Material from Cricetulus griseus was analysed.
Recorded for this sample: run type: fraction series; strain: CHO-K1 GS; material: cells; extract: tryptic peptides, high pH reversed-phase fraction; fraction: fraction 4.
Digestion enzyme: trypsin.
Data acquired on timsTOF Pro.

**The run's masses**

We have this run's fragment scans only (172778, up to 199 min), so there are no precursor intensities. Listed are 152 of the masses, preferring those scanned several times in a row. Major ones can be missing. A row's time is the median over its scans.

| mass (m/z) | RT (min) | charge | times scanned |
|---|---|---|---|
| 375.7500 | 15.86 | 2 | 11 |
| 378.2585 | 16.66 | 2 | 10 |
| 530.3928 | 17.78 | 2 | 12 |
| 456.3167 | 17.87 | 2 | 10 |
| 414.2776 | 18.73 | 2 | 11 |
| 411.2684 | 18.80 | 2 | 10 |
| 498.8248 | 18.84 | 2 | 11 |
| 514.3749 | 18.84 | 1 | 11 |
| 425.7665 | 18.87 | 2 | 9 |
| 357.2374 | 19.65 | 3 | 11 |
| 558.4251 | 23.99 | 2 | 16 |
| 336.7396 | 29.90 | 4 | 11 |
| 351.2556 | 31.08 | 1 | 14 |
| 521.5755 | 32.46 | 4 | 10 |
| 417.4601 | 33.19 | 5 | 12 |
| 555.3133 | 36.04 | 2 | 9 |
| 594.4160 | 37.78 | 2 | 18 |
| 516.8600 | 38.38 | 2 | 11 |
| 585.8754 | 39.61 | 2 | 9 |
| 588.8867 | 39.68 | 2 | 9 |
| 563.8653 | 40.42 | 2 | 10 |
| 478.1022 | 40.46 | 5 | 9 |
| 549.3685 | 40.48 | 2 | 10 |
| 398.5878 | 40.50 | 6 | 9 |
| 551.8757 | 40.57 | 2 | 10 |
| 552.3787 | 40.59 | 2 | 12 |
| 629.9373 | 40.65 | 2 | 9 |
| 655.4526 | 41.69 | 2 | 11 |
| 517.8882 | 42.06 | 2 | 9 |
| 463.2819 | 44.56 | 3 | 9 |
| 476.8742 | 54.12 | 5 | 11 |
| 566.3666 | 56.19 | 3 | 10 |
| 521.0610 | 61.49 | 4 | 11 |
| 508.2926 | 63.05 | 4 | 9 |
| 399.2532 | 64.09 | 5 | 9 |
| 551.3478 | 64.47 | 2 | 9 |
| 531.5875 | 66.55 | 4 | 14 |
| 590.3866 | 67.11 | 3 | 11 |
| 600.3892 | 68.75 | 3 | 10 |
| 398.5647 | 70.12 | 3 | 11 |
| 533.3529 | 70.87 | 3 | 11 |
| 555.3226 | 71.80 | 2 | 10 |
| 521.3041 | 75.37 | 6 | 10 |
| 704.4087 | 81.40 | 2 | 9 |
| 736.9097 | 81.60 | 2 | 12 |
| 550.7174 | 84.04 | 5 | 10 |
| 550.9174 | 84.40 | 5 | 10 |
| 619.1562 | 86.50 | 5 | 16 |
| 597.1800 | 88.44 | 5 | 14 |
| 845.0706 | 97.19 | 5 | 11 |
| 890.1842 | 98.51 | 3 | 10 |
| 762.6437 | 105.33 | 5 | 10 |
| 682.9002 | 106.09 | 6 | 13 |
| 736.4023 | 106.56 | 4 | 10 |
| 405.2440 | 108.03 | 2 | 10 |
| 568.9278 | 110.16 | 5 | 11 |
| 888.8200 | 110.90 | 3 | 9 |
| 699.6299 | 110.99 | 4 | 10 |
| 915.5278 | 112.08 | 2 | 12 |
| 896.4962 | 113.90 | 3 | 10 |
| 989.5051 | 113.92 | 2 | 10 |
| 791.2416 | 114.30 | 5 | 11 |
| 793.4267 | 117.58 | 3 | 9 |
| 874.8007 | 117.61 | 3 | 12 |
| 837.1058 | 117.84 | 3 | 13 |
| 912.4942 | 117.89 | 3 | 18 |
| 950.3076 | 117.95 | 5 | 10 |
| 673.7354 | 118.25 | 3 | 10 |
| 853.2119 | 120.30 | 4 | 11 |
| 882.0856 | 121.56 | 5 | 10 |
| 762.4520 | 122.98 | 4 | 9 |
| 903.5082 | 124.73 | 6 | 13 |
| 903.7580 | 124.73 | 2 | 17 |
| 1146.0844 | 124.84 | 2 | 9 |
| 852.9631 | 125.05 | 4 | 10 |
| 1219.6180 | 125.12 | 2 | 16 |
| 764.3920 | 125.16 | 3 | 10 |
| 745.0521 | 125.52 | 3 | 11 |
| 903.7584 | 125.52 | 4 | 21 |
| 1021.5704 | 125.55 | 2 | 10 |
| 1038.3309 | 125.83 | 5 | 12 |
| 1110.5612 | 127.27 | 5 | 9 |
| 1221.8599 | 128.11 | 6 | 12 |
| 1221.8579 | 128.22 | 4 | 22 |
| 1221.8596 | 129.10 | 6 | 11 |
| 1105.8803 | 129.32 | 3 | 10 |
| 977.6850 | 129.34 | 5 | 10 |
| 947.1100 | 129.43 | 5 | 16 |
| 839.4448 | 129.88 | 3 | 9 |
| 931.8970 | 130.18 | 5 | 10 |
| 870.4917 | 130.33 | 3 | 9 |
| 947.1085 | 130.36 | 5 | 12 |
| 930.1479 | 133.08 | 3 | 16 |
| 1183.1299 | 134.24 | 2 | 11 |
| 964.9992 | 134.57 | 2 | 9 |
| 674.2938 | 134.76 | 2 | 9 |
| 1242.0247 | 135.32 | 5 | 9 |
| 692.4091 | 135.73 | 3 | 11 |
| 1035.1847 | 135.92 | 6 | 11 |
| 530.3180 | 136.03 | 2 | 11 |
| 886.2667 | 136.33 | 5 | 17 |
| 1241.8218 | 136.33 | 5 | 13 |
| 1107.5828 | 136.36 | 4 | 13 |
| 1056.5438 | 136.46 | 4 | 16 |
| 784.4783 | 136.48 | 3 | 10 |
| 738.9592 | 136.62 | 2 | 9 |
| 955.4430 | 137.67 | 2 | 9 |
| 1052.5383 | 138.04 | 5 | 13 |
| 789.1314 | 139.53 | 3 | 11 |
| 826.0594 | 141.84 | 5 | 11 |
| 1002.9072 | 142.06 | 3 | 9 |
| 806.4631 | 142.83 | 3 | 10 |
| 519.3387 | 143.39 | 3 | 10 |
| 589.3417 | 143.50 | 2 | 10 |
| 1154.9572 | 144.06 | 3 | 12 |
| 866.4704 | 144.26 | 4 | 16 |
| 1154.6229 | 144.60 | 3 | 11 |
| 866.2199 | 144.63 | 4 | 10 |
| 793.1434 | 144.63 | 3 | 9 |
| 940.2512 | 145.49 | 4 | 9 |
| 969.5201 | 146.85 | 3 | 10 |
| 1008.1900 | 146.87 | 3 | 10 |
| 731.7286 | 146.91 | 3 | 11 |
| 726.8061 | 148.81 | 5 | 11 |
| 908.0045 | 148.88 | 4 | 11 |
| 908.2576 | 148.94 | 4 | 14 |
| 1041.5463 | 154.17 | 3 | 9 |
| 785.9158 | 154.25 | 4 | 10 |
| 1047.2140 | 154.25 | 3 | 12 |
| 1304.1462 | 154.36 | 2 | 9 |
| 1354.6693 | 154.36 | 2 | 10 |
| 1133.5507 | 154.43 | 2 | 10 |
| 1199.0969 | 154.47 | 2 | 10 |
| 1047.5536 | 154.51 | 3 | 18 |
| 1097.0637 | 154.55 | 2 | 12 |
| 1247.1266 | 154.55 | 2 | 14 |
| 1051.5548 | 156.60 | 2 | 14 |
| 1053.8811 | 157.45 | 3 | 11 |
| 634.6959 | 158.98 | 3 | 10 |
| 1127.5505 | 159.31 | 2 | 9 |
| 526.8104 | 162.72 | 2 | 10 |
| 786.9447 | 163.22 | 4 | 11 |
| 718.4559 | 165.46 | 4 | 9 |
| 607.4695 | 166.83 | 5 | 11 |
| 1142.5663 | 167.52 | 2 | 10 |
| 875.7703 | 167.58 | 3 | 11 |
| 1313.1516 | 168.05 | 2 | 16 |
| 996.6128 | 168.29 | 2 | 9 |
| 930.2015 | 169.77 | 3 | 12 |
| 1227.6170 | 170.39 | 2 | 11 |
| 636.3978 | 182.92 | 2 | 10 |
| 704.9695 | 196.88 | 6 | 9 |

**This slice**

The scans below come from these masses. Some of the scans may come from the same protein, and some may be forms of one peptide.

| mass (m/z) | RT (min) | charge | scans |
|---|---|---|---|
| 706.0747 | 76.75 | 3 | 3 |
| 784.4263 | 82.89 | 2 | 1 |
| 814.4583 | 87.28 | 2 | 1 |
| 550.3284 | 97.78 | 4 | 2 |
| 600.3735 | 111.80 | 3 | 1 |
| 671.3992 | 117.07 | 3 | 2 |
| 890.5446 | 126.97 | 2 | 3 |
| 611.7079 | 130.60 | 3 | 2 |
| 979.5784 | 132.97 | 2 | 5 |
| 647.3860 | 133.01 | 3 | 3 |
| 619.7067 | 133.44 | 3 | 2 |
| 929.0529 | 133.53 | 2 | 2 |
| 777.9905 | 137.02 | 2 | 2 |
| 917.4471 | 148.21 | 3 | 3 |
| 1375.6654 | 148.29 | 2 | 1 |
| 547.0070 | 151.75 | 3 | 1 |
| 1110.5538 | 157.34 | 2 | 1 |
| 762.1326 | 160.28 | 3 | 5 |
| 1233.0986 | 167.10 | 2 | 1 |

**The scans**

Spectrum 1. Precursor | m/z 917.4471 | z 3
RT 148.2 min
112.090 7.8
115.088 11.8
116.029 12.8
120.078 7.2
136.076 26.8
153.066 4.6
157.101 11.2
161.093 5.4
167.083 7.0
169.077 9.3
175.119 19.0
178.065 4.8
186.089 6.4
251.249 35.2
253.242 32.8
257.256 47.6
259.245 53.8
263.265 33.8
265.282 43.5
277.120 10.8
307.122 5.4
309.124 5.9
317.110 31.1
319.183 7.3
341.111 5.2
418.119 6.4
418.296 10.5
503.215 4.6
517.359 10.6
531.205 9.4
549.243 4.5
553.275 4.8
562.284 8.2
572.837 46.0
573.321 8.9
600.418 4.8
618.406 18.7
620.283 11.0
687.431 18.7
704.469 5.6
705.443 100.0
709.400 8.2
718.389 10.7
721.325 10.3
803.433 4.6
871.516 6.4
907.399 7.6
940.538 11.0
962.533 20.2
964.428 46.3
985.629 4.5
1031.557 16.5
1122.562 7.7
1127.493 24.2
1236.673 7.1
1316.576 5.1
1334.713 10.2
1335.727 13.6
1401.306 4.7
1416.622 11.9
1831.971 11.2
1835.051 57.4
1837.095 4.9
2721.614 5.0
Sequence: (+304.21)-LVTSPC(+57.02)C(+57.02)IVTSTYGWTANMER
Match confidence: 0.99
Source protein: Heat shock protein HSP 90-alpha (HSP90AA1, P46633)
Fragment ions:
112.090 7.8 ?
115.088 11.8 ?
116.029 12.8 ?
120.078 7.2 ?
136.076 26.8 Imm-Y
153.066 4.6 ?
157.101 11.2 ?
161.093 5.4 ?
167.083 7.0 ?
169.077 9.3 ?
175.119 19.0 y1
178.065 4.8 ?
186.089 6.4 ?
251.249 35.2 ?
253.242 32.8 ?
257.256 47.6 ?
259.245 53.8 ?
263.265 33.8 ?
265.282 43.5 ?
277.120 10.8 ?
307.122 5.4 ?
309.124 5.9 ?
317.110 31.1 ?
319.183 7.3 ?
341.111 5.2 ?
418.119 6.4 int PC(+57.02)C(+57.02)
418.296 10.5 b1
503.215 4.6 ?
517.359 10.6 b2
531.205 9.4 int PC(+57.02)C(+57.02)I
549.243 4.5 y4
553.275 4.8 ?
562.284 8.2 ?
572.837 46.0 ?
573.321 8.9 ?
600.418 4.8 ?
618.406 18.7 b3
620.283 11.0 y5
687.431 18.7 b4-H2O
704.469 5.6 ?
705.443 100.0 b4
709.400 8.2 ?
718.389 10.7 ?
721.325 10.3 y6
803.433 4.6 ?
871.516 6.4 ?
907.399 7.6 y7
940.538 11.0 ?
962.533 20.2 b6
964.428 46.3 y8
985.629 4.5 ?
1031.557 16.5 ?
1122.562 7.7 b7
1127.493 24.2 y9
1236.673 7.1 ?
1316.576 5.1 ?
1334.713 10.2 b9
1335.727 13.6 b9 M+1
1401.306 4.7 ?
1416.622 11.9 y12
1831.971 11.2 ?
1835.051 57.4 ?
1837.095 4.9 ?
2721.614 5.0 ?

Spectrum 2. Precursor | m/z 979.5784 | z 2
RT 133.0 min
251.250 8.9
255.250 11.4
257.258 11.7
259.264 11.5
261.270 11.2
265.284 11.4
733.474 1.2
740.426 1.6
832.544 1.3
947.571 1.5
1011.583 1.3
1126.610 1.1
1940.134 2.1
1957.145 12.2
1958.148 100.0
Sequence: (+304.21)-TLTIVDTGIGMTK(+304.21)
Match confidence: 0.45
Also possible: (+304.21)-TLTLVDTGIGMTK(+304.21) (prob. 0.45)
The I/L forms fit the peaks equally well.
Source protein: Heat shock protein HSP 90-alpha (HSP90AA1, P46633)
Fragment ions under the best match:
251.250 8.9 ?
255.250 11.4 ?
257.258 11.7 ?
259.264 11.5 ?
261.270 11.2 ?
265.284 11.4 ?
733.474 1.2 b4
740.426 1.6 y4
832.544 1.3 b5
947.571 1.5 b6
1011.583 1.3 y7
1126.610 1.1 y8
1940.134 2.1 ?
1957.145 12.2 ?
1958.148 100.0 p

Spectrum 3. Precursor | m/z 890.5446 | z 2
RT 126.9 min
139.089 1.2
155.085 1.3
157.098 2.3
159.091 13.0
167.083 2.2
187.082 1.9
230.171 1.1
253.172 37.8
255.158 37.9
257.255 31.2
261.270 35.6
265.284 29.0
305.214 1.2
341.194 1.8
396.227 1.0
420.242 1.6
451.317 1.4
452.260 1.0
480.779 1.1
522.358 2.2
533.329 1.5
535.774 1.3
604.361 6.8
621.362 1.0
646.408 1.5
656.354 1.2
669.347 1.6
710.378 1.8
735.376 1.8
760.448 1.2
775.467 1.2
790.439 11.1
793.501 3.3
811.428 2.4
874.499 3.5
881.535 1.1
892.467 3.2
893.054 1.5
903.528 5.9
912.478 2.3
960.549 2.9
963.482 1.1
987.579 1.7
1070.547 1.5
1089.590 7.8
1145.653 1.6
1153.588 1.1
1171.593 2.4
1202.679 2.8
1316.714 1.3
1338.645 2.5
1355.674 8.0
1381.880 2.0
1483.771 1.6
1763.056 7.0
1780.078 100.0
Sequence: (+304.21)-DLINNLGTIAK(+304.21)
Match confidence: 0.90
Source protein: Heat shock protein HSP 90-alpha (HSP90AA1, P46633)
Fragment ions:
139.089 1.2 ?
155.085 1.3 ?
157.098 2.3 ?
159.091 13.0 ?
167.083 2.2 ?
187.082 1.9 ?
230.171 1.1 ?
253.172 37.8 ?
255.158 37.9 ?
257.255 31.2 ?
261.270 35.6 ?
265.284 29.0 ?
305.214 1.2 cleaved tag
341.194 1.8 ?
396.227 1.0 ?
420.242 1.6 b1
451.317 1.4 y1
452.260 1.0 ?
480.779 1.1 ?
522.358 2.2 y2
533.329 1.5 b2
535.774 1.3 ?
604.361 6.8 ?
621.362 1.0 ?
646.408 1.5 b3
656.354 1.2 ?
669.347 1.6 ?
710.378 1.8 ?
735.376 1.8 ?
760.448 1.2 b4
775.467 1.2 ?
790.439 11.1 ?
793.501 3.3 y5
811.428 2.4 ?
874.499 3.5 b5
881.535 1.1 p-H2O++
892.467 3.2 ?
893.054 1.5 ?
903.528 5.9 ?
912.478 2.3 ?
960.549 2.9 ?
963.482 1.1 ?
987.579 1.7 b6
1070.547 1.5 ?
1089.590 7.8 ?
1145.653 1.6 b8
1153.588 1.1 ?
1171.593 2.4 ?
1202.679 2.8 ?
1316.714 1.3 ?
1338.645 2.5 ?
1355.674 8.0 ?
1381.880 2.0 ?
1483.771 1.6 ?
1763.056 7.0 ?
1780.078 100.0 p

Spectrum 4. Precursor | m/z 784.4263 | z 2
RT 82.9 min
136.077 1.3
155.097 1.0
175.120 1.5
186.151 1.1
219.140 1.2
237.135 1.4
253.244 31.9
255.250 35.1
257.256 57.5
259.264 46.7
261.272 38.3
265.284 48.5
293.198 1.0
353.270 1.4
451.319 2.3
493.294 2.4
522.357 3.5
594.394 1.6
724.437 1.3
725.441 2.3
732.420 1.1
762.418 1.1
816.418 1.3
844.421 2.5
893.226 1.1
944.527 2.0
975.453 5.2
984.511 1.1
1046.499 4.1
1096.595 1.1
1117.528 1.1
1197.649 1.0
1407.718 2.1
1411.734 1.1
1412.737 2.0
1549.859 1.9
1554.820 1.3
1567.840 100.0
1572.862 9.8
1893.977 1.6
Sequence: (+304.21)-STMGYMAAK(+304.21)
Match confidence: 0.85
Source protein: Heat shock protein HSP 90-alpha (HSP90AA1, P46633)
Fragment ions:
136.077 1.3 Imm-Y
155.097 1.0 ?
175.120 1.5 ?
186.151 1.1 ?
219.140 1.2 ?
237.135 1.4 ?
253.244 31.9 ?
255.250 35.1 ?
257.256 57.5 ?
259.264 46.7 ?
261.272 38.3 ?
265.284 48.5 ?
293.198 1.0 ?
353.270 1.4 ?
451.319 2.3 y1
493.294 2.4 b2
522.357 3.5 y2
594.394 1.6 ?
724.437 1.3 y4
725.441 2.3 ?
732.420 1.1 ?
762.418 1.1 ?
816.418 1.3 ?
844.421 2.5 b5
893.226 1.1 ?
944.527 2.0 y6
975.453 5.2 b6
984.511 1.1 ?
1046.499 4.1 b7
1096.595 1.1 ?
1117.528 1.1 b8
1197.649 1.0 ?
1407.718 2.1 ?
1411.734 1.1 ?
1412.737 2.0 ?
1549.859 1.9 ?
1554.820 1.3 ?
1567.840 100.0 p
1572.862 9.8 ?
1893.977 1.6 ?

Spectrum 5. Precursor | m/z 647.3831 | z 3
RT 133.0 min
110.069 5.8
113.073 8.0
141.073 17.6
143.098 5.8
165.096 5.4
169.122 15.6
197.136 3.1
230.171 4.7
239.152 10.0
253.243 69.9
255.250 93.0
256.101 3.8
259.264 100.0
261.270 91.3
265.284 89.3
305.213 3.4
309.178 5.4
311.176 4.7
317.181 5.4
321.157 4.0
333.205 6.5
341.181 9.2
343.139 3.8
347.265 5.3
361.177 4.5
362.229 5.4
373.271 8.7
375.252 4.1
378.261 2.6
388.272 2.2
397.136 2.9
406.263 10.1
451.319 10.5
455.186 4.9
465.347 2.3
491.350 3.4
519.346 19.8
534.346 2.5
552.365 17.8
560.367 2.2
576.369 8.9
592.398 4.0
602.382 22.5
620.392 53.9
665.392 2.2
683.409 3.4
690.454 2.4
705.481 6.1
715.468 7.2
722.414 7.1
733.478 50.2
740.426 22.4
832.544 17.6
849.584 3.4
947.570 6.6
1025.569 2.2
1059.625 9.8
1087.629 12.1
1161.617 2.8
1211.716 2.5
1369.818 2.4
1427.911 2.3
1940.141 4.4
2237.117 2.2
Sequence: (+304.21)-TLTIVDT(-18.01)GIGMTK(+304.21)
Match confidence: 0.45
Also possible: (+304.21)-TLTLVDT(-18.01)GIGMTK(+304.21) (prob. 0.45)
The I/L forms fit the peaks equally well.
Source protein: Heat shock protein HSP 90-alpha (HSP90AA1, P46633)
Fragment ions under the best match:
110.069 5.8 ?
113.073 8.0 ?
141.073 17.6 ?
143.098 5.8 ?
165.096 5.4 ?
169.122 15.6 ?
197.136 3.1 ?
230.171 4.7 ?
239.152 10.0 ?
253.243 69.9 ?
255.250 93.0 ?
256.101 3.8 ?
259.264 100.0 ?
261.270 91.3 ?
265.284 89.3 ?
305.213 3.4 cleaved tag
309.178 5.4 ?
311.176 4.7 ?
317.181 5.4 ?
321.157 4.0 ?
333.205 6.5 y3-H2O++
341.181 9.2 ?
343.139 3.8 ?
347.265 5.3 ?
361.177 4.5 ?
362.229 5.4 ?
373.271 8.7 ?
375.252 4.1 ?
378.261 2.6 a1
388.272 2.2 ?
397.136 2.9 ?
406.263 10.1 b1
451.319 10.5 y1
455.186 4.9 ?
465.347 2.3 ?
491.350 3.4 a2
519.346 19.8 b2
534.346 2.5 ?
552.365 17.8 y2
560.367 2.2 ?
576.369 8.9 ?
592.398 4.0 a3
602.382 22.5 b3-H2O
620.392 53.9 b3
665.392 2.2 y3-H2O
683.409 3.4 y3
690.454 2.4 ?
705.481 6.1 a4
715.468 7.2 b4-H2O
722.414 7.1 y4-H2O
733.478 50.2 b4
740.426 22.4 y4
832.544 17.6 b5
849.584 3.4 ?
947.570 6.6 b6
1025.569 2.2 ?
1059.625 9.8 ?
1087.629 12.1 b8
1161.617 2.8 ?
1211.716 2.5 ?
1369.818 2.4 ?
1427.911 2.3 ?
1940.141 4.4 p
2237.117 2.2 ?

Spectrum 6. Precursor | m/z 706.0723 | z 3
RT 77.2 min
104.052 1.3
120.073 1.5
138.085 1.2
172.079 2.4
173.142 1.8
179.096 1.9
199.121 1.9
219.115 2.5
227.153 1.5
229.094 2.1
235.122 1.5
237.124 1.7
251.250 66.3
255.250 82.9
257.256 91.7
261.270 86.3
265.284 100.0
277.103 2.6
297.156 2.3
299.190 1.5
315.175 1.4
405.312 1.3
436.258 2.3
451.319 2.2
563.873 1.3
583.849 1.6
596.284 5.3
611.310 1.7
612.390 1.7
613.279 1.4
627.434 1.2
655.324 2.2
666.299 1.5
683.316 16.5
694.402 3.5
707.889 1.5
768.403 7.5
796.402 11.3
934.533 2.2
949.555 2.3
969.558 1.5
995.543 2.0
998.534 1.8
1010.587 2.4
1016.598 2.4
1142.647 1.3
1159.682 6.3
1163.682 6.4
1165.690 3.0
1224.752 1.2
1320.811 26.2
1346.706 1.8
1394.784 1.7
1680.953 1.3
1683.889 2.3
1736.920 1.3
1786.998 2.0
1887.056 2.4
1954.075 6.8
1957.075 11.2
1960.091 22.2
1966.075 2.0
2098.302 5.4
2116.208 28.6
Sequence: (+304.21)-MC(+57.02)SIPPK(+304.21)NEK(+304.21)
Match confidence: 0.90
Source protein: Calcium-regulated heat stable protein 1 (H671_7g18768, A0A061HW36)
Fragment ions:
104.052 1.3 Imm-M
120.073 1.5 ?
138.085 1.2 ?
172.079 2.4 ?
173.142 1.8 ?
179.096 1.9 ?
199.121 1.9 ?
219.115 2.5 ?
227.153 1.5 ?
229.094 2.1 ?
235.122 1.5 ?
237.124 1.7 ?
251.250 66.3 ?
255.250 82.9 ?
257.256 91.7 ?
261.270 86.3 ?
265.284 100.0 ?
277.103 2.6 ?
297.156 2.3 ?
299.190 1.5 ?
315.175 1.4 ?
405.312 1.3 ?
436.258 2.3 b1
451.319 2.2 y1
563.873 1.3 ?
583.849 1.6 ?
596.284 5.3 b2
611.310 1.7 ?
612.390 1.7 y5++
613.279 1.4 ?
627.434 1.2 ?
655.324 2.2 a3
666.299 1.5 ?
683.316 16.5 b3
694.402 3.5 y3
707.889 1.5 ?
768.403 7.5 a4
796.402 11.3 b4
934.533 2.2 ?
949.555 2.3 ?
969.558 1.5 ?
995.543 2.0 ?
998.534 1.8 ?
1010.587 2.4 ?
1016.598 2.4 ?
1142.647 1.3 ?
1159.682 6.3 ?
1163.682 6.4 ?
1165.690 3.0 ?
1224.752 1.2 ?
1320.811 26.2 y6
1346.706 1.8 ?
1394.784 1.7 ?
1680.953 1.3 y9
1683.889 2.3 ?
1736.920 1.3 ?
1786.998 2.0 ?
1887.056 2.4 ?
1954.075 6.8 ?
1957.075 11.2 ?
1960.091 22.2 ?
1966.075 2.0 ?
2098.302 5.4 ?
2116.208 28.6 p

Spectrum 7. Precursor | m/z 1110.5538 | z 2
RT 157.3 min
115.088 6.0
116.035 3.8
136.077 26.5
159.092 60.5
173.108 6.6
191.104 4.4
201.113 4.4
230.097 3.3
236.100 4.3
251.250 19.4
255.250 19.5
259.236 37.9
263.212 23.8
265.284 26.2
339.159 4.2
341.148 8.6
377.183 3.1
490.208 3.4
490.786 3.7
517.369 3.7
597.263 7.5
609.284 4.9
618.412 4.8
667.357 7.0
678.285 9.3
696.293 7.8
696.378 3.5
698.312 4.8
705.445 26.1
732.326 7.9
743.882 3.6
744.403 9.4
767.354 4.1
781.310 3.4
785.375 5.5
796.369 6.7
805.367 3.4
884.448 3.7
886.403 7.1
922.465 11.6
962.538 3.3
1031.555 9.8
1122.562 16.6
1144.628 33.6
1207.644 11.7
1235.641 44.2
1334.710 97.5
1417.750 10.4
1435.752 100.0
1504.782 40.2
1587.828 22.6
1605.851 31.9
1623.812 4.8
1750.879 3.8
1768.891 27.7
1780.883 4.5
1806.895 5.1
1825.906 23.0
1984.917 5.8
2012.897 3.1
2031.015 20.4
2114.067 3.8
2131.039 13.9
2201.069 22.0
Compared with scan 1, this peptide measures about 530.23 Da lighter. Shared peaks include that scan's b2, b3, b4, b6, b7 and b9. Shifted by that mass: scan 1's y6 to 191.104 (y2 here), y7 to 377.183 (y3 here), y9 to 597.263 (y5 here), y12 to 886.403 (y8 here).
Sequence: (+304.21)-LVTSPC(+57.02)C(+57.02)IVTSTYGWTA
Match confidence: 0.99
Source protein: Heat shock protein HSP 90-alpha (HSP90AA1, P46633)
Fragment ions:
115.088 6.0 ?
116.035 3.8 ?
136.077 26.5 Imm-Y
159.092 60.5 Imm-W
173.108 6.6 ?
191.104 4.4 y2
201.113 4.4 ?
230.097 3.3 ?
236.100 4.3 ?
251.250 19.4 ?
255.250 19.5 ?
259.236 37.9 ?
263.212 23.8 ?
265.284 26.2 ?
339.159 4.2 ?
341.148 8.6 ?
377.183 3.1 y3
490.208 3.4 ?
490.786 3.7 ?
517.369 3.7 b2
597.263 7.5 y5
609.284 4.9 ?
618.412 4.8 b3
667.357 7.0 ?
678.285 9.3 ?
696.293 7.8 ?
696.378 3.5 ?
698.312 4.8 y6
705.445 26.1 b4
732.326 7.9 ?
743.882 3.6 ?
744.403 9.4 ?
767.354 4.1 ?
781.310 3.4 ?
785.375 5.5 ?
796.369 6.7 ?
805.367 3.4 ?
884.448 3.7 ?
886.403 7.1 y8
922.465 11.6 ?
962.538 3.3 b6
1031.555 9.8 ?
1122.562 16.6 b7
1144.628 33.6 ?
1207.644 11.7 a8
1235.641 44.2 b8
1334.710 97.5 b9
1417.750 10.4 b10-H2O
1435.752 100.0 b10
1504.782 40.2 b11-H2O
1587.828 22.6 ?
1605.851 31.9 b12-H2O
1623.812 4.8 b12
1750.879 3.8 ?
1768.891 27.7 b13-H2O
1780.883 4.5 ?
1806.895 5.1 ?
1825.906 23.0 b14-H2O
1984.917 5.8 ?
2012.897 3.1 ?
2031.015 20.4 ?
2114.067 3.8 ?
2131.039 13.9 b16
2201.069 22.0 ?

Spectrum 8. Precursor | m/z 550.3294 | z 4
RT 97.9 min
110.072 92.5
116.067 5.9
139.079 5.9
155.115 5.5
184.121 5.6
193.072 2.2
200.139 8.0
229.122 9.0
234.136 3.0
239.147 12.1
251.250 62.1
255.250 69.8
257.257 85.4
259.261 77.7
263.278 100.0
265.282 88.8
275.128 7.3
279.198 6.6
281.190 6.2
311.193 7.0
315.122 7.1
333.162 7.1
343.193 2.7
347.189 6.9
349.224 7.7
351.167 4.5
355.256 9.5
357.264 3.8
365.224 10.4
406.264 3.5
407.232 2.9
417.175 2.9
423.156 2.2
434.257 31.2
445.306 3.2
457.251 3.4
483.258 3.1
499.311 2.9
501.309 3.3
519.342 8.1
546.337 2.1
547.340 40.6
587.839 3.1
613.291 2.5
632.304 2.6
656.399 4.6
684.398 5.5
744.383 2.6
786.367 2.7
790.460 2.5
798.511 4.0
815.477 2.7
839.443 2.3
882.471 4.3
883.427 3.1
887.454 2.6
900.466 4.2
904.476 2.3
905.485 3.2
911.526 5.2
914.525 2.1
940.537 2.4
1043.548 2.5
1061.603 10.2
Sequence: (+304.21)-ELHINIIPNK(+304.21)QDR
Match confidence: 0.50
Also possible: (+304.21)-ELHINLIPNK(+304.21)QDR (prob. 0.50)
The I/L forms fit the peaks equally well.
Source protein: Heat shock protein HSP 90-alpha (HSP90AA1, P46633)
Fragment ions under the best match:
110.072 92.5 Imm-H
116.067 5.9 ?
139.079 5.9 ?
155.115 5.5 ?
184.121 5.6 ?
193.072 2.2 ?
200.139 8.0 ?
229.122 9.0 ?
234.136 3.0 ?
239.147 12.1 ?
251.250 62.1 ?
255.250 69.8 ?
257.257 85.4 ?
259.261 77.7 ?
263.278 100.0 ?
265.282 88.8 ?
275.128 7.3 ?
279.198 6.6 ?
281.190 6.2 ?
311.193 7.0 ?
315.122 7.1 ?
333.162 7.1 ?
343.193 2.7 ?
347.189 6.9 ?
349.224 7.7 ?
351.167 4.5 ?
355.256 9.5 ?
357.264 3.8 ?
365.224 10.4 ?
406.264 3.5 a1
407.232 2.9 ?
417.175 2.9 ?
423.156 2.2 ?
434.257 31.2 b1
445.306 3.2 ?
457.251 3.4 ?
483.258 3.1 ?
499.311 2.9 ?
501.309 3.3 ?
519.342 8.1 a2
546.337 2.1 ?
547.340 40.6 b2
587.839 3.1 ?
613.291 2.5 ?
632.304 2.6 ?
656.399 4.6 a3
684.398 5.5 b3
744.383 2.6 ?
786.367 2.7 ?
790.460 2.5 ?
798.511 4.0 ?
815.477 2.7 ?
839.443 2.3 ?
882.471 4.3 ?
883.427 3.1 ?
887.454 2.6 ?
900.466 4.2 ?
904.476 2.3 ?
905.485 3.2 ?
911.526 5.2 b5
914.525 2.1 ?
940.537 2.4 ?
1043.548 2.5 ?
1061.603 10.2 y6

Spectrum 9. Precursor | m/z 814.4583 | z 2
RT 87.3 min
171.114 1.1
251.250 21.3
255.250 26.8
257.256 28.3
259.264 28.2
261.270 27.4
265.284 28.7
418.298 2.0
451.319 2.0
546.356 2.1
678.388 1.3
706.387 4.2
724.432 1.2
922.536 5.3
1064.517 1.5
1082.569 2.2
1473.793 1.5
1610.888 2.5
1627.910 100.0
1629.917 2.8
Sequence: (+304.21)-LQC(+57.02)PTC(+57.02)IK(+304.21)
Match confidence: 0.90
Source protein: Methionine aminopeptidase (Metap1, A0A8C2LI40)
Fragment ions:
171.114 1.1 ?
251.250 21.3 ?
255.250 26.8 ?
257.256 28.3 ?
259.264 28.2 ?
261.270 27.4 ?
265.284 28.7 ?
418.298 2.0 b1
451.319 2.0 y1
546.356 2.1 b2
678.388 1.3 a3
706.387 4.2 b3
724.432 1.2 y3
922.536 5.3 y5
1064.517 1.5 b6
1082.569 2.2 y6
1473.793 1.5 ?
1610.888 2.5 ?
1627.910 100.0 p
1629.917 2.8 ?

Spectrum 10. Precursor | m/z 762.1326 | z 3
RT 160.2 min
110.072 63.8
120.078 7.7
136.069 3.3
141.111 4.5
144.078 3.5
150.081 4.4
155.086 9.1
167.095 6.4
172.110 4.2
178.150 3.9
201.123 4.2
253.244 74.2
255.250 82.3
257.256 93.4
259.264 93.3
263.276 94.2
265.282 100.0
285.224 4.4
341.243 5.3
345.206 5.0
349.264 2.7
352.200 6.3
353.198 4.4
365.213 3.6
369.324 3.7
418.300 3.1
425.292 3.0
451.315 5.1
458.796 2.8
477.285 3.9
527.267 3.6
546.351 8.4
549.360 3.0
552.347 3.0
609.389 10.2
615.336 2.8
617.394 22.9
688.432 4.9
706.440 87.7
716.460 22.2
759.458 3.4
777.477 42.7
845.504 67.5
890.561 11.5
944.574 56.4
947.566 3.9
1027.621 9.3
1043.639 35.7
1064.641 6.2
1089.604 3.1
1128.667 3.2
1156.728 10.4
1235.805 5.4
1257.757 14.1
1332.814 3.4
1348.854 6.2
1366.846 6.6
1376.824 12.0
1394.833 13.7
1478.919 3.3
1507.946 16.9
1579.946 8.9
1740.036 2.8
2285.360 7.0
Sequence: (+304.21)-LQAVEVVITHLAPGTK(+304.21)
Match confidence: 0.99
Source protein: Calcium-regulated heat stable protein 1 (H671_7g18768, A0A061HW36)
Fragment ions:
110.072 63.8 Imm-H
120.078 7.7 ?
136.069 3.3 ?
141.111 4.5 ?
144.078 3.5 ?
150.081 4.4 ?
155.086 9.1 ?
167.095 6.4 ?
172.110 4.2 ?
178.150 3.9 ?
201.123 4.2 ?
253.244 74.2 ?
255.250 82.3 ?
257.256 93.4 ?
259.264 93.3 ?
263.276 94.2 ?
265.282 100.0 ?
285.224 4.4 ?
341.243 5.3 ?
345.206 5.0 y4-NH3++
349.264 2.7 ?
352.200 6.3 int ITH
353.198 4.4 ?
365.213 3.6 ?
369.324 3.7 ?
418.300 3.1 b1
425.292 3.0 ?
451.315 5.1 y1
458.796 2.8 ?
477.285 3.9 ?
527.267 3.6 ?
546.351 8.4 b2
549.360 3.0 ?
552.347 3.0 ?
609.389 10.2 y3
615.336 2.8 ?
617.394 22.9 b3
688.432 4.9 y4-H2O
706.440 87.7 y4
716.460 22.2 b4
759.458 3.4 y5-H2O
777.477 42.7 y5
845.504 67.5 b5
890.561 11.5 y6
944.574 56.4 b6
947.566 3.9 ?
1027.621 9.3 y7
1043.639 35.7 b7
1064.641 6.2 ?
1089.604 3.1 ?
1128.667 3.2 y8
1156.728 10.4 b8
1235.805 5.4 ?
1257.757 14.1 ?
1332.814 3.4 ?
1348.854 6.2 ?
1366.846 6.6 ?
1376.824 12.0 b10-H2O
1394.833 13.7 b10
1478.919 3.3 ?
1507.946 16.9 ?
1579.946 8.9 ?
1740.036 2.8 ?
2285.360 7.0 ?

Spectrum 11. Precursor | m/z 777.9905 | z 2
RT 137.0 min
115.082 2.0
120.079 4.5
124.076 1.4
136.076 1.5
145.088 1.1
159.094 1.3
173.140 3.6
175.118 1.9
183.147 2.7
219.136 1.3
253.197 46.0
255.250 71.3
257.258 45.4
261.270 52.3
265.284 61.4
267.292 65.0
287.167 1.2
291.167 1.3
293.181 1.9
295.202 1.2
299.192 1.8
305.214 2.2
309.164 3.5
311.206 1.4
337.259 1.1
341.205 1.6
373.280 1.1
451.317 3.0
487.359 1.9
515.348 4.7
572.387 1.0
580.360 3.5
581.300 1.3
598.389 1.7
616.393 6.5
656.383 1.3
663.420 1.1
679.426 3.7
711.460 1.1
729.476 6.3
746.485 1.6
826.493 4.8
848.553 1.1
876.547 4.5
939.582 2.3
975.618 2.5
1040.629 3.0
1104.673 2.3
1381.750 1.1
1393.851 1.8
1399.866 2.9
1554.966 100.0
Sequence: (+304.21)-PITLFVEK(+304.21)
Match confidence: 0.85
Source protein: Heat shock protein HSP 90-alpha (HSP90AA1, P46633)
Fragment ions:
115.082 2.0 ?
120.079 4.5 Imm-F
124.076 1.4 ?
136.076 1.5 ?
145.088 1.1 ?
159.094 1.3 ?
173.140 3.6 ?
175.118 1.9 ?
183.147 2.7 ?
219.136 1.3 ?
253.197 46.0 ?
255.250 71.3 ?
257.258 45.4 ?
261.270 52.3 ?
265.284 61.4 ?
267.292 65.0 ?
287.167 1.2 ?
291.167 1.3 ?
293.181 1.9 ?
295.202 1.2 ?
299.192 1.8 ?
305.214 2.2 cleaved tag
309.164 3.5 ?
311.206 1.4 ?
337.259 1.1 ?
341.205 1.6 ?
373.280 1.1 ?
451.317 3.0 y1
487.359 1.9 a2
515.348 4.7 b2
572.387 1.0 ?
580.360 3.5 y2
581.300 1.3 ?
598.389 1.7 b3-H2O
616.393 6.5 b3
656.383 1.3 ?
663.420 1.1 ?
679.426 3.7 y3
711.460 1.1 b4-H2O
729.476 6.3 b4
746.485 1.6 ?
826.493 4.8 y4
848.553 1.1 a5
876.547 4.5 b5
939.582 2.3 y5
975.618 2.5 b6
1040.629 3.0 y6
1104.673 2.3 b7
1381.750 1.1 ?
1393.851 1.8 ?
1399.866 2.9 ?
1554.966 100.0 p

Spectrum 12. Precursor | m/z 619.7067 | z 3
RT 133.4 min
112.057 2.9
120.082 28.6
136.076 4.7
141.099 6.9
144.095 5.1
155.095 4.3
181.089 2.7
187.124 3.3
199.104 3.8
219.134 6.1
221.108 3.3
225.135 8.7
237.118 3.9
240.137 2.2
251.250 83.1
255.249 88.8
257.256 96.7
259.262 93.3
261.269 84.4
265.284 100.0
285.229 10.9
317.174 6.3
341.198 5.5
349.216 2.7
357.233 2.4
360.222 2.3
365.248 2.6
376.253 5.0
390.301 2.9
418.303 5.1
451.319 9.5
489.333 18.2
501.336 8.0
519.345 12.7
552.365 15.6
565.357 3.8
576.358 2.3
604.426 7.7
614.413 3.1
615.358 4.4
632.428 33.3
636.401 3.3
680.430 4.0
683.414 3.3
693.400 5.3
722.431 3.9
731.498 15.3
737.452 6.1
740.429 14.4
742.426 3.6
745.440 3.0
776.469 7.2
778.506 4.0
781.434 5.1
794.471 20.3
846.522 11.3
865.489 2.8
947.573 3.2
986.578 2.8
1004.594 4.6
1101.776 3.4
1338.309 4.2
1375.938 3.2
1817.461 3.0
Sequence: (+304.21)-LTIVDTGIGMTK(+304.21)
Match confidence: 0.50
Also possible: (+304.21)-LTLVDTGIGMTK(+304.21) (prob. 0.50)
The I/L forms fit the peaks equally well.
Source protein: Heat shock protein HSP 90-alpha (HSP90AA1, P46633)
Fragment ions under the best match:
112.057 2.9 ?
120.082 28.6 ?
136.076 4.7 ?
141.099 6.9 ?
144.095 5.1 ?
155.095 4.3 ?
181.089 2.7 ?
187.124 3.3 ?
199.104 3.8 ?
219.134 6.1 ?
221.108 3.3 ?
225.135 8.7 ?
237.118 3.9 ?
240.137 2.2 ?
251.250 83.1 ?
255.249 88.8 ?
257.256 96.7 ?
259.262 93.3 ?
261.269 84.4 ?
265.284 100.0 ?
285.229 10.9 ?
317.174 6.3 ?
341.198 5.5 ?
349.216 2.7 ?
357.233 2.4 ?
360.222 2.3 ?
365.248 2.6 ?
376.253 5.0 ?
390.301 2.9 a1
418.303 5.1 b1
451.319 9.5 y1
489.333 18.2 ?
501.336 8.0 b2-H2O
519.345 12.7 b2
552.365 15.6 y2
565.357 3.8 ?
576.358 2.3 ?
604.426 7.7 ?
614.413 3.1 b3-H2O
615.358 4.4 ?
632.428 33.3 b3
636.401 3.3 ?
680.430 4.0 ?
683.414 3.3 y3
693.400 5.3 ?
722.431 3.9 ?
731.498 15.3 b4
737.452 6.1 ?
740.429 14.4 y4
742.426 3.6 ?
745.440 3.0 ?
776.469 7.2 ?
778.506 4.0 ?
781.434 5.1 ?
794.471 20.3 ?
846.522 11.3 b5
865.489 2.8 ?
947.573 3.2 b6
986.578 2.8 b7-H2O
1004.594 4.6 b7
1101.776 3.4 ?
1338.309 4.2 ?
1375.938 3.2 ?
1817.461 3.0 ?

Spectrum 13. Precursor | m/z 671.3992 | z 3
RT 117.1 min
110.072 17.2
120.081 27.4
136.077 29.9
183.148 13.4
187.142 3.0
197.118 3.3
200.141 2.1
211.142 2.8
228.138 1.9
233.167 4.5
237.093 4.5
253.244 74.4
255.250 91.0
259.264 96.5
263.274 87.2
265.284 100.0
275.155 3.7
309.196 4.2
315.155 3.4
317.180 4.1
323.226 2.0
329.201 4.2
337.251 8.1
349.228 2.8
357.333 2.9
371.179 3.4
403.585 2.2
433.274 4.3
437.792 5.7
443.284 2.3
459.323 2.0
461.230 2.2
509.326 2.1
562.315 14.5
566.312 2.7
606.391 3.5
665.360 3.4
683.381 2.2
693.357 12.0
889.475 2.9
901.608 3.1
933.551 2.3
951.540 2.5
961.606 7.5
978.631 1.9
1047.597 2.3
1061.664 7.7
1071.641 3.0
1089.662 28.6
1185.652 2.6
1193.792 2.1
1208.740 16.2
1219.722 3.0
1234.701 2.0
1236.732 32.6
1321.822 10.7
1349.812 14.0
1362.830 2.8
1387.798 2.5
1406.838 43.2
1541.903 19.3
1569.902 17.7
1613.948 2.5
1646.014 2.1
Sequence: (+304.21)-K(+304.21)HSQFIGYPITL
Match confidence: 0.98
Source protein: Heat shock protein HSP 90-alpha (HSP90AA1, P46633)
Fragment ions:
110.072 17.2 Imm-H
120.081 27.4 Imm-F
136.077 29.9 Imm-Y
183.148 13.4 ?
187.142 3.0 ?
197.118 3.3 ?
200.141 2.1 ?
211.142 2.8 ?
228.138 1.9 ?
233.167 4.5 ?
237.093 4.5 ?
253.244 74.4 ?
255.250 91.0 ?
259.264 96.5 ?
263.274 87.2 ?
265.284 100.0 ?
275.155 3.7 ?
309.196 4.2 ?
315.155 3.4 ?
317.180 4.1 ?
323.226 2.0 ?
329.201 4.2 ?
337.251 8.1 ?
349.228 2.8 ?
357.333 2.9 ?
371.179 3.4 ?
403.585 2.2 ?
433.274 4.3 ?
437.792 5.7 b2++
443.284 2.3 y4
459.323 2.0 ?
461.230 2.2 ?
509.326 2.1 ?
562.315 14.5 ?
566.312 2.7 ?
606.391 3.5 ?
665.360 3.4 ?
683.381 2.2 ?
693.357 12.0 ?
889.475 2.9 ?
901.608 3.1 ?
933.551 2.3 ?
951.540 2.5 ?
961.606 7.5 b3
978.631 1.9 ?
1047.597 2.3 ?
1061.664 7.7 a4
1071.641 3.0 ?
1089.662 28.6 b4
1185.652 2.6 ?
1193.792 2.1 ?
1208.740 16.2 a5
1219.722 3.0 ?
1234.701 2.0 ?
1236.732 32.6 b5
1321.822 10.7 a6
1349.812 14.0 b6
1362.830 2.8 ?
1387.798 2.5 ?
1406.838 43.2 b7
1541.903 19.3 a8
1569.902 17.7 b8
1613.948 2.5 ?
1646.014 2.1 ?

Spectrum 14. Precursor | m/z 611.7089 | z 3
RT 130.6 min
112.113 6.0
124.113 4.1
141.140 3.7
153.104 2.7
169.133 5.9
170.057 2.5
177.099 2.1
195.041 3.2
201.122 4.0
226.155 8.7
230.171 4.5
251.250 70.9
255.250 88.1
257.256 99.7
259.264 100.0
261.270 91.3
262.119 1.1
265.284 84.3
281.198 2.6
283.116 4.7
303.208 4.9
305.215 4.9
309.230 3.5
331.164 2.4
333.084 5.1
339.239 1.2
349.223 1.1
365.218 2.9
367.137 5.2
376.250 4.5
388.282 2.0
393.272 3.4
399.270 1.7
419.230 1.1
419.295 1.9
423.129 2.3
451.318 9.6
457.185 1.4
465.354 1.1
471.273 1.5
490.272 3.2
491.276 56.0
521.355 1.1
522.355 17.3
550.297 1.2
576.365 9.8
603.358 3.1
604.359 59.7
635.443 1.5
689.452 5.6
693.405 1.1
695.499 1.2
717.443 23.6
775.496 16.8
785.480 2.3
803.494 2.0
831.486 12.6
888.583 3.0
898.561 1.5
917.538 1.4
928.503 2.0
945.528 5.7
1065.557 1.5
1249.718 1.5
Sequence: (+304.21)-ADLINNLGT(-18.01)IAK(+304.21)
Match confidence: 0.85
Source protein: Heat shock protein HSP 90-alpha (HSP90AA1, P46633)
Fragment ions:
112.113 6.0 ?
124.113 4.1 ?
141.140 3.7 ?
153.104 2.7 ?
169.133 5.9 ?
170.057 2.5 ?
177.099 2.1 ?
195.041 3.2 ?
201.122 4.0 ?
226.155 8.7 ?
230.171 4.5 ?
251.250 70.9 ?
255.250 88.1 ?
257.256 99.7 ?
259.264 100.0 ?
261.270 91.3 ?
262.119 1.1 ?
265.284 84.3 ?
281.198 2.6 ?
283.116 4.7 ?
303.208 4.9 ?
305.215 4.9 cleaved tag
309.230 3.5 ?
331.164 2.4 ?
333.084 5.1 ?
339.239 1.2 ?
349.223 1.1 ?
365.218 2.9 ?
367.137 5.2 ?
376.250 4.5 b1
388.282 2.0 ?
393.272 3.4 ?
399.270 1.7 ?
419.230 1.1 ?
419.295 1.9 ?
423.129 2.3 ?
451.318 9.6 y1
457.185 1.4 ?
465.354 1.1 ?
471.273 1.5 ?
490.272 3.2 ?
491.276 56.0 b2
521.355 1.1 ?
522.355 17.3 y2
550.297 1.2 ?
576.365 9.8 a3
603.358 3.1 ?
604.359 59.7 b3
635.443 1.5 y3
689.452 5.6 a4
693.405 1.1 ?
695.499 1.2 ?
717.443 23.6 b4
775.496 16.8 y5
785.480 2.3 ?
803.494 2.0 a5
831.486 12.6 b5
888.583 3.0 y6
898.561 1.5 ?
917.538 1.4 a6
928.503 2.0 b6-NH3
945.528 5.7 b6
1065.557 1.5 ?
1249.718 1.5 ?

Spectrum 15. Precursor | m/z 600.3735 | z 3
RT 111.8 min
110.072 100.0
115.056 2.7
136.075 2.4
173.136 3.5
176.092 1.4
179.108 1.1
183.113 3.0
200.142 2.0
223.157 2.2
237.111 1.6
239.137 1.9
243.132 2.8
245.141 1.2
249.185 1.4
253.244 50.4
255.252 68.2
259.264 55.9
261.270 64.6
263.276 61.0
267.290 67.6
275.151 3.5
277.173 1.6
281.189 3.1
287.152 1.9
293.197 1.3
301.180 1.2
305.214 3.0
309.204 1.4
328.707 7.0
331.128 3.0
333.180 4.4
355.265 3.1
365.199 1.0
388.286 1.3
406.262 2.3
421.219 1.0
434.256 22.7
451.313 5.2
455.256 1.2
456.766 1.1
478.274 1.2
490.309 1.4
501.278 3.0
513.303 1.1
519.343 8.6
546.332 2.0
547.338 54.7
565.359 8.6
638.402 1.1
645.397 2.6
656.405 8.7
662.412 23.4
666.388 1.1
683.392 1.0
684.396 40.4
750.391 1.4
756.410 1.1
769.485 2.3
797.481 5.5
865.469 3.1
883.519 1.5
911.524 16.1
Sequence: (+304.21)-ELHINIIPNK(+304.21)
Match confidence: 0.50
Also possible: (+304.21)-ELHINLIPNK(+304.21) (prob. 0.50)
The I/L forms fit the peaks equally well.
Source protein: Heat shock protein HSP 90-alpha (HSP90AA1, P46633)
Fragment ions under the best match:
110.072 100.0 Imm-H
115.056 2.7 ?
136.075 2.4 ?
173.136 3.5 ?
176.092 1.4 ?
179.108 1.1 ?
183.113 3.0 ?
200.142 2.0 ?
223.157 2.2 ?
237.111 1.6 ?
239.137 1.9 ?
243.132 2.8 ?
245.141 1.2 ?
249.185 1.4 ?
253.244 50.4 ?
255.252 68.2 ?
259.264 55.9 ?
261.270 64.6 ?
263.276 61.0 ?
267.290 67.6 ?
275.151 3.5 ?
277.173 1.6 ?
281.189 3.1 ?
287.152 1.9 ?
293.197 1.3 ?
301.180 1.2 ?
305.214 3.0 cleaved tag
309.204 1.4 ?
328.707 7.0 ?
331.128 3.0 ?
333.180 4.4 ?
355.265 3.1 ?
365.199 1.0 ?
388.286 1.3 ?
406.262 2.3 a1
421.219 1.0 ?
434.256 22.7 b1
451.313 5.2 y1
455.256 1.2 ?
456.766 1.1 ?
478.274 1.2 int LHIN
490.309 1.4 ?
501.278 3.0 ?
513.303 1.1 ?
519.343 8.6 a2
546.332 2.0 ?
547.338 54.7 b2
565.359 8.6 y2
638.402 1.1 ?
645.397 2.6 ?
656.405 8.7 a3
662.412 23.4 y3
666.388 1.1 b3-H2O
683.392 1.0 ?
684.396 40.4 b3
750.391 1.4 ?
756.410 1.1 ?
769.485 2.3 a4
797.481 5.5 b4
865.469 3.1 ?
883.519 1.5 ?
911.524 16.1 b5

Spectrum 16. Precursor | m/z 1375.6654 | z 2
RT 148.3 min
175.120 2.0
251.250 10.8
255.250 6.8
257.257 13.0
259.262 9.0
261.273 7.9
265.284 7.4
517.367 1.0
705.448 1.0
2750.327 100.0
Same neutral mass as scan 1, at another charge and at about the same time. Shared peaks include that scan's b2, b4 and y1.
Sequence: (+304.21)-LVTSPC(+57.02)C(+57.02)IVTSTYGWTANMER
Match confidence: 0.60
Source protein: Heat shock protein HSP 90-alpha (HSP90AA1, P46633), if the peptide is right
Fragment ions:
175.120 2.0 y1
251.250 10.8 ?
255.250 6.8 ?
257.257 13.0 ?
259.262 9.0 ?
261.273 7.9 ?
265.284 7.4 ?
517.367 1.0 b2
705.448 1.0 b4
2750.327 100.0 p

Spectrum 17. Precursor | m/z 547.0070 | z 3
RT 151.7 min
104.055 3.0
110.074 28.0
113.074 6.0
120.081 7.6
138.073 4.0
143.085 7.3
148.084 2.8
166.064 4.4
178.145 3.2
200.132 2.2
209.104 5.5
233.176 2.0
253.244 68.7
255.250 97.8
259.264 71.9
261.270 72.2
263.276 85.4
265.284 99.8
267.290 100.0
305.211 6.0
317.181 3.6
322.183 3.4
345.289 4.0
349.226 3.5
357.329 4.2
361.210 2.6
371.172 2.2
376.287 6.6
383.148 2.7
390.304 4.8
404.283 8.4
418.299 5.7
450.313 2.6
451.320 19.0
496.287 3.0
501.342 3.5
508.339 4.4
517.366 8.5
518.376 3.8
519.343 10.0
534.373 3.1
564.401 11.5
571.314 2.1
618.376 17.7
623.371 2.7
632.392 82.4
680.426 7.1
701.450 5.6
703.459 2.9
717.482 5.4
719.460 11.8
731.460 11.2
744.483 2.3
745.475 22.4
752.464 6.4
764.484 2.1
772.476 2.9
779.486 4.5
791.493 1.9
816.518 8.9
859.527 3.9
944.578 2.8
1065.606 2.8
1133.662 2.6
Sequence: (+304.21)-VLDIAAGMIK(+304.21)
Match confidence: 0.99
Source protein: Methionine aminopeptidase (Metap1, A0A8C2LI40)
Fragment ions:
104.055 3.0 Imm-M
110.074 28.0 ?
113.074 6.0 ?
120.081 7.6 ?
138.073 4.0 ?
143.085 7.3 ?
148.084 2.8 ?
166.064 4.4 ?
178.145 3.2 ?
200.132 2.2 ?
209.104 5.5 ?
233.176 2.0 ?
253.244 68.7 ?
255.250 97.8 ?
259.264 71.9 ?
261.270 72.2 ?
263.276 85.4 ?
265.284 99.8 ?
267.290 100.0 ?
305.211 6.0 ?
317.181 3.6 ?
322.183 3.4 ?
345.289 4.0 ?
349.226 3.5 ?
357.329 4.2 ?
361.210 2.6 ?
371.172 2.2 ?
376.287 6.6 a1
383.148 2.7 ?
390.304 4.8 ?
404.283 8.4 b1
418.299 5.7 ?
450.313 2.6 ?
451.320 19.0 y1
496.287 3.0 ?
501.342 3.5 ?
508.339 4.4 ?
517.366 8.5 b2
518.376 3.8 ?
519.343 10.0 ?
534.373 3.1 ?
564.401 11.5 y2
571.314 2.1 ?
618.376 17.7 y9++
623.371 2.7 ?
632.392 82.4 b3
680.426 7.1 ?
701.450 5.6 ?
703.459 2.9 ?
717.482 5.4 a4
719.460 11.8 ?
731.460 11.2 ?
744.483 2.3 ?
745.475 22.4 b4
752.464 6.4 y4
764.484 2.1 ?
772.476 2.9 ?
779.486 4.5 ?
791.493 1.9 ?
816.518 8.9 b5
859.527 3.9 ?
944.578 2.8 b7
1065.606 2.8 ?
1133.662 2.6 ?

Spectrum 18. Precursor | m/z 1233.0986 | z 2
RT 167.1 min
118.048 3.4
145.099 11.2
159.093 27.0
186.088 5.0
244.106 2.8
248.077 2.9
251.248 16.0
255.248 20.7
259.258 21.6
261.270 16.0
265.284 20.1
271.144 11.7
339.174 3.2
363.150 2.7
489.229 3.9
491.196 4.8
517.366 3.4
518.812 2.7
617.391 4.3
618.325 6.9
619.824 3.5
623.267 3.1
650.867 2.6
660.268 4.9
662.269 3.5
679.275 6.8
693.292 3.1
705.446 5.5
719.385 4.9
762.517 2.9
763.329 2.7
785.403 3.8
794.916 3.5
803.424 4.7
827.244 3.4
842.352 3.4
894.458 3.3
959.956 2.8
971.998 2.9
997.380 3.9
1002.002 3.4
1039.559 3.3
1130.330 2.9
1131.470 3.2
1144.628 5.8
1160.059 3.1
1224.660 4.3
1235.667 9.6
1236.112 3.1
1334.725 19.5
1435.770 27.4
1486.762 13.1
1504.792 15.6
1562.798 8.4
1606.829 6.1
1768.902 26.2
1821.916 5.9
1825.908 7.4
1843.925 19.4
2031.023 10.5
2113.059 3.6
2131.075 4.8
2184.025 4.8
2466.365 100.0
Against scan 7, this peptide measures about 245.09 Da heavier. Shared peaks include that scan's b2, b4, b8, b9, b10 and b16. Shifted by that mass: scan 7's y5 to 842.352 (y7 here), y8 to 1131.470 (y10 here).
Sequence: (+304.21)-LVTSPC(+57.02)C(+57.02)IVTSTYGWTANM
Match confidence: 0.99
Source protein: Heat shock protein HSP 90-alpha (HSP90AA1, P46633)
Fragment ions:
118.048 3.4 ?
145.099 11.2 ?
159.093 27.0 Imm-W
186.088 5.0 ?
244.106 2.8 ?
248.077 2.9 ?
251.248 16.0 ?
255.248 20.7 ?
259.258 21.6 ?
261.270 16.0 ?
265.284 20.1 ?
271.144 11.7 ?
339.174 3.2 ?
363.150 2.7 ?
489.229 3.9 ?
491.196 4.8 ?
517.366 3.4 b2
518.812 2.7 ?
617.391 4.3 ?
618.325 6.9 ?
619.824 3.5 ?
623.267 3.1 ?
650.867 2.6 ?
660.268 4.9 ?
662.269 3.5 y6-NH3
679.275 6.8 y6
693.292 3.1 ?
705.446 5.5 b4
719.385 4.9 ?
762.517 2.9 ?
763.329 2.7 ?
785.403 3.8 ?
794.916 3.5 ?
803.424 4.7 ?
827.244 3.4 ?
842.352 3.4 y7
894.458 3.3 ?
959.956 2.8 ?
971.998 2.9 ?
997.380 3.9 ?
1002.002 3.4 ?
1039.559 3.3 ?
1130.330 2.9 ?
1131.470 3.2 y10
1144.628 5.8 ?
1160.059 3.1 ?
1224.660 4.3 ?
1235.667 9.6 b8
1236.112 3.1 ?
1334.725 19.5 b9
1435.770 27.4 b10
1486.762 13.1 ?
1504.792 15.6 b11-H2O
1562.798 8.4 ?
1606.829 6.1 ?
1768.902 26.2 b13-H2O
1821.916 5.9 ?
1825.908 7.4 b14-H2O
1843.925 19.4 b14
2031.023 10.5 ?
2113.059 3.6 b16-H2O
2131.075 4.8 b16
2184.025 4.8 ?
2466.365 100.0 ?

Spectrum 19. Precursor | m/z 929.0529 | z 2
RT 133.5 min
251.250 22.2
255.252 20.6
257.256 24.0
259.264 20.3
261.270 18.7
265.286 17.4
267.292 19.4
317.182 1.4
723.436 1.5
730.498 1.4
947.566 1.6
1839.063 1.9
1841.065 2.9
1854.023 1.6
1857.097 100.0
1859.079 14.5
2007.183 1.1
Sequence: (+304.21)-LTIVDTGIGMTK(+304.21)
Match confidence: 0.30
Also possible: (+304.21)-LTLVDTGIGMTK(+304.21) (prob. 0.30)
The I/L forms fit the peaks equally well.
Source protein: Heat shock protein HSP 90-alpha (HSP90AA1, P46633), if the peptide is right
Fragment ions under the best match:
251.250 22.2 ?
255.252 20.6 ?
257.256 24.0 ?
259.264 20.3 ?
261.270 18.7 ?
265.286 17.4 ?
267.292 19.4 ?
317.182 1.4 ?
723.436 1.5 ?
730.498 1.4 ?
947.566 1.6 b6
1839.063 1.9 ?
1841.065 2.9 ?
1854.023 1.6 ?
1857.097 100.0 p
1859.079 14.5 ?
2007.183 1.1 ?

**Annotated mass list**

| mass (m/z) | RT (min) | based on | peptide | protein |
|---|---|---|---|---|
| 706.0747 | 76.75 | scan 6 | (+304.21)-MC(+57.02)SIPPK(+304.21)NEK(+304.21) | Calcium-regulated heat stable protein 1 (A0A061HW36) |
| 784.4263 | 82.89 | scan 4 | (+304.21)-STMGYMAAK(+304.21) | HSP90AA1 |
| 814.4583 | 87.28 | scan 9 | (+304.21)-LQC(+57.02)PTC(+57.02)IK(+304.21) | Metap1 |
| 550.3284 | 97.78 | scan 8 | (+304.21)-ELHINIIPNK(+304.21)QDR (I or L uncertain) | HSP90AA1 |
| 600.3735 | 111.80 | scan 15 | (+304.21)-ELHINIIPNK(+304.21) (I or L uncertain) | HSP90AA1 |
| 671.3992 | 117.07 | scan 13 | (+304.21)-K(+304.21)HSQFIGYPITL | HSP90AA1 |
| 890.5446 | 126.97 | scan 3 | (+304.21)-DLINNLGTIAK(+304.21) | HSP90AA1 |
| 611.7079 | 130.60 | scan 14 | (+304.21)-ADLINNLGT(-18.01)IAK(+304.21) | HSP90AA1 |
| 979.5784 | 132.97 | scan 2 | (+304.21)-TLTIVDTGIGMTK(+304.21) (I or L uncertain) | HSP90AA1 |
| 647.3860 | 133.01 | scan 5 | (+304.21)-TLTIVDT(-18.01)GIGMTK(+304.21) (I or L uncertain) | HSP90AA1 |
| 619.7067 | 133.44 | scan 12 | (+304.21)-LTIVDTGIGMTK(+304.21) (I or L uncertain) | HSP90AA1 |
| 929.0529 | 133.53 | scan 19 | (+304.21)-LTIVDTGIGMTK(+304.21) (only a guess) | HSP90AA1, if the peptide is right |
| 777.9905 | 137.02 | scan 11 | (+304.21)-PITLFVEK(+304.21) | HSP90AA1 |
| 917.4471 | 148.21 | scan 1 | (+304.21)-LVTSPC(+57.02)C(+57.02)IVTSTYGWTANMER | HSP90AA1 |
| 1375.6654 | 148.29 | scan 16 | (+304.21)-LVTSPC(+57.02)C(+57.02)IVTSTYGWTANMER (uncertain) | HSP90AA1, if the peptide is right |
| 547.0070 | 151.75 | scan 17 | (+304.21)-VLDIAAGMIK(+304.21) | Metap1 |
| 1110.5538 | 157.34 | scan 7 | (+304.21)-LVTSPC(+57.02)C(+57.02)IVTSTYGWTA | HSP90AA1 |
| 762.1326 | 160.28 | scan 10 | (+304.21)-LQAVEVVITHLAPGTK(+304.21) | Calcium-regulated heat stable protein 1 (A0A061HW36) |
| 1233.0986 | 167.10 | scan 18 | (+304.21)-LVTSPC(+57.02)C(+57.02)IVTSTYGWTANM | HSP90AA1 |

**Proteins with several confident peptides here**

- Scans 1, 2, 3, 4, 5, 7, 8, 11, 12, 13, 14, 15 and 18: 12 peptides of Heat shock protein HSP 90-alpha (HSP90AA1, P46633). These scans cover residues 75-112, 209-224, 593-613 and 624-632 of its 733 residues. Scans 16 and 19 may belong here too.
- Scans 6 and 10: 2 peptides of Calcium-regulated heat stable protein 1 (H671_7g18768, A0A061HW36). These scans cover residues 175-200 of its 211 residues.
- Scans 9 and 17: 2 peptides of Methionine aminopeptidase (Metap1, A0A8C2LI40). These scans cover residues 20-27 and 149-158 of its 386 residues.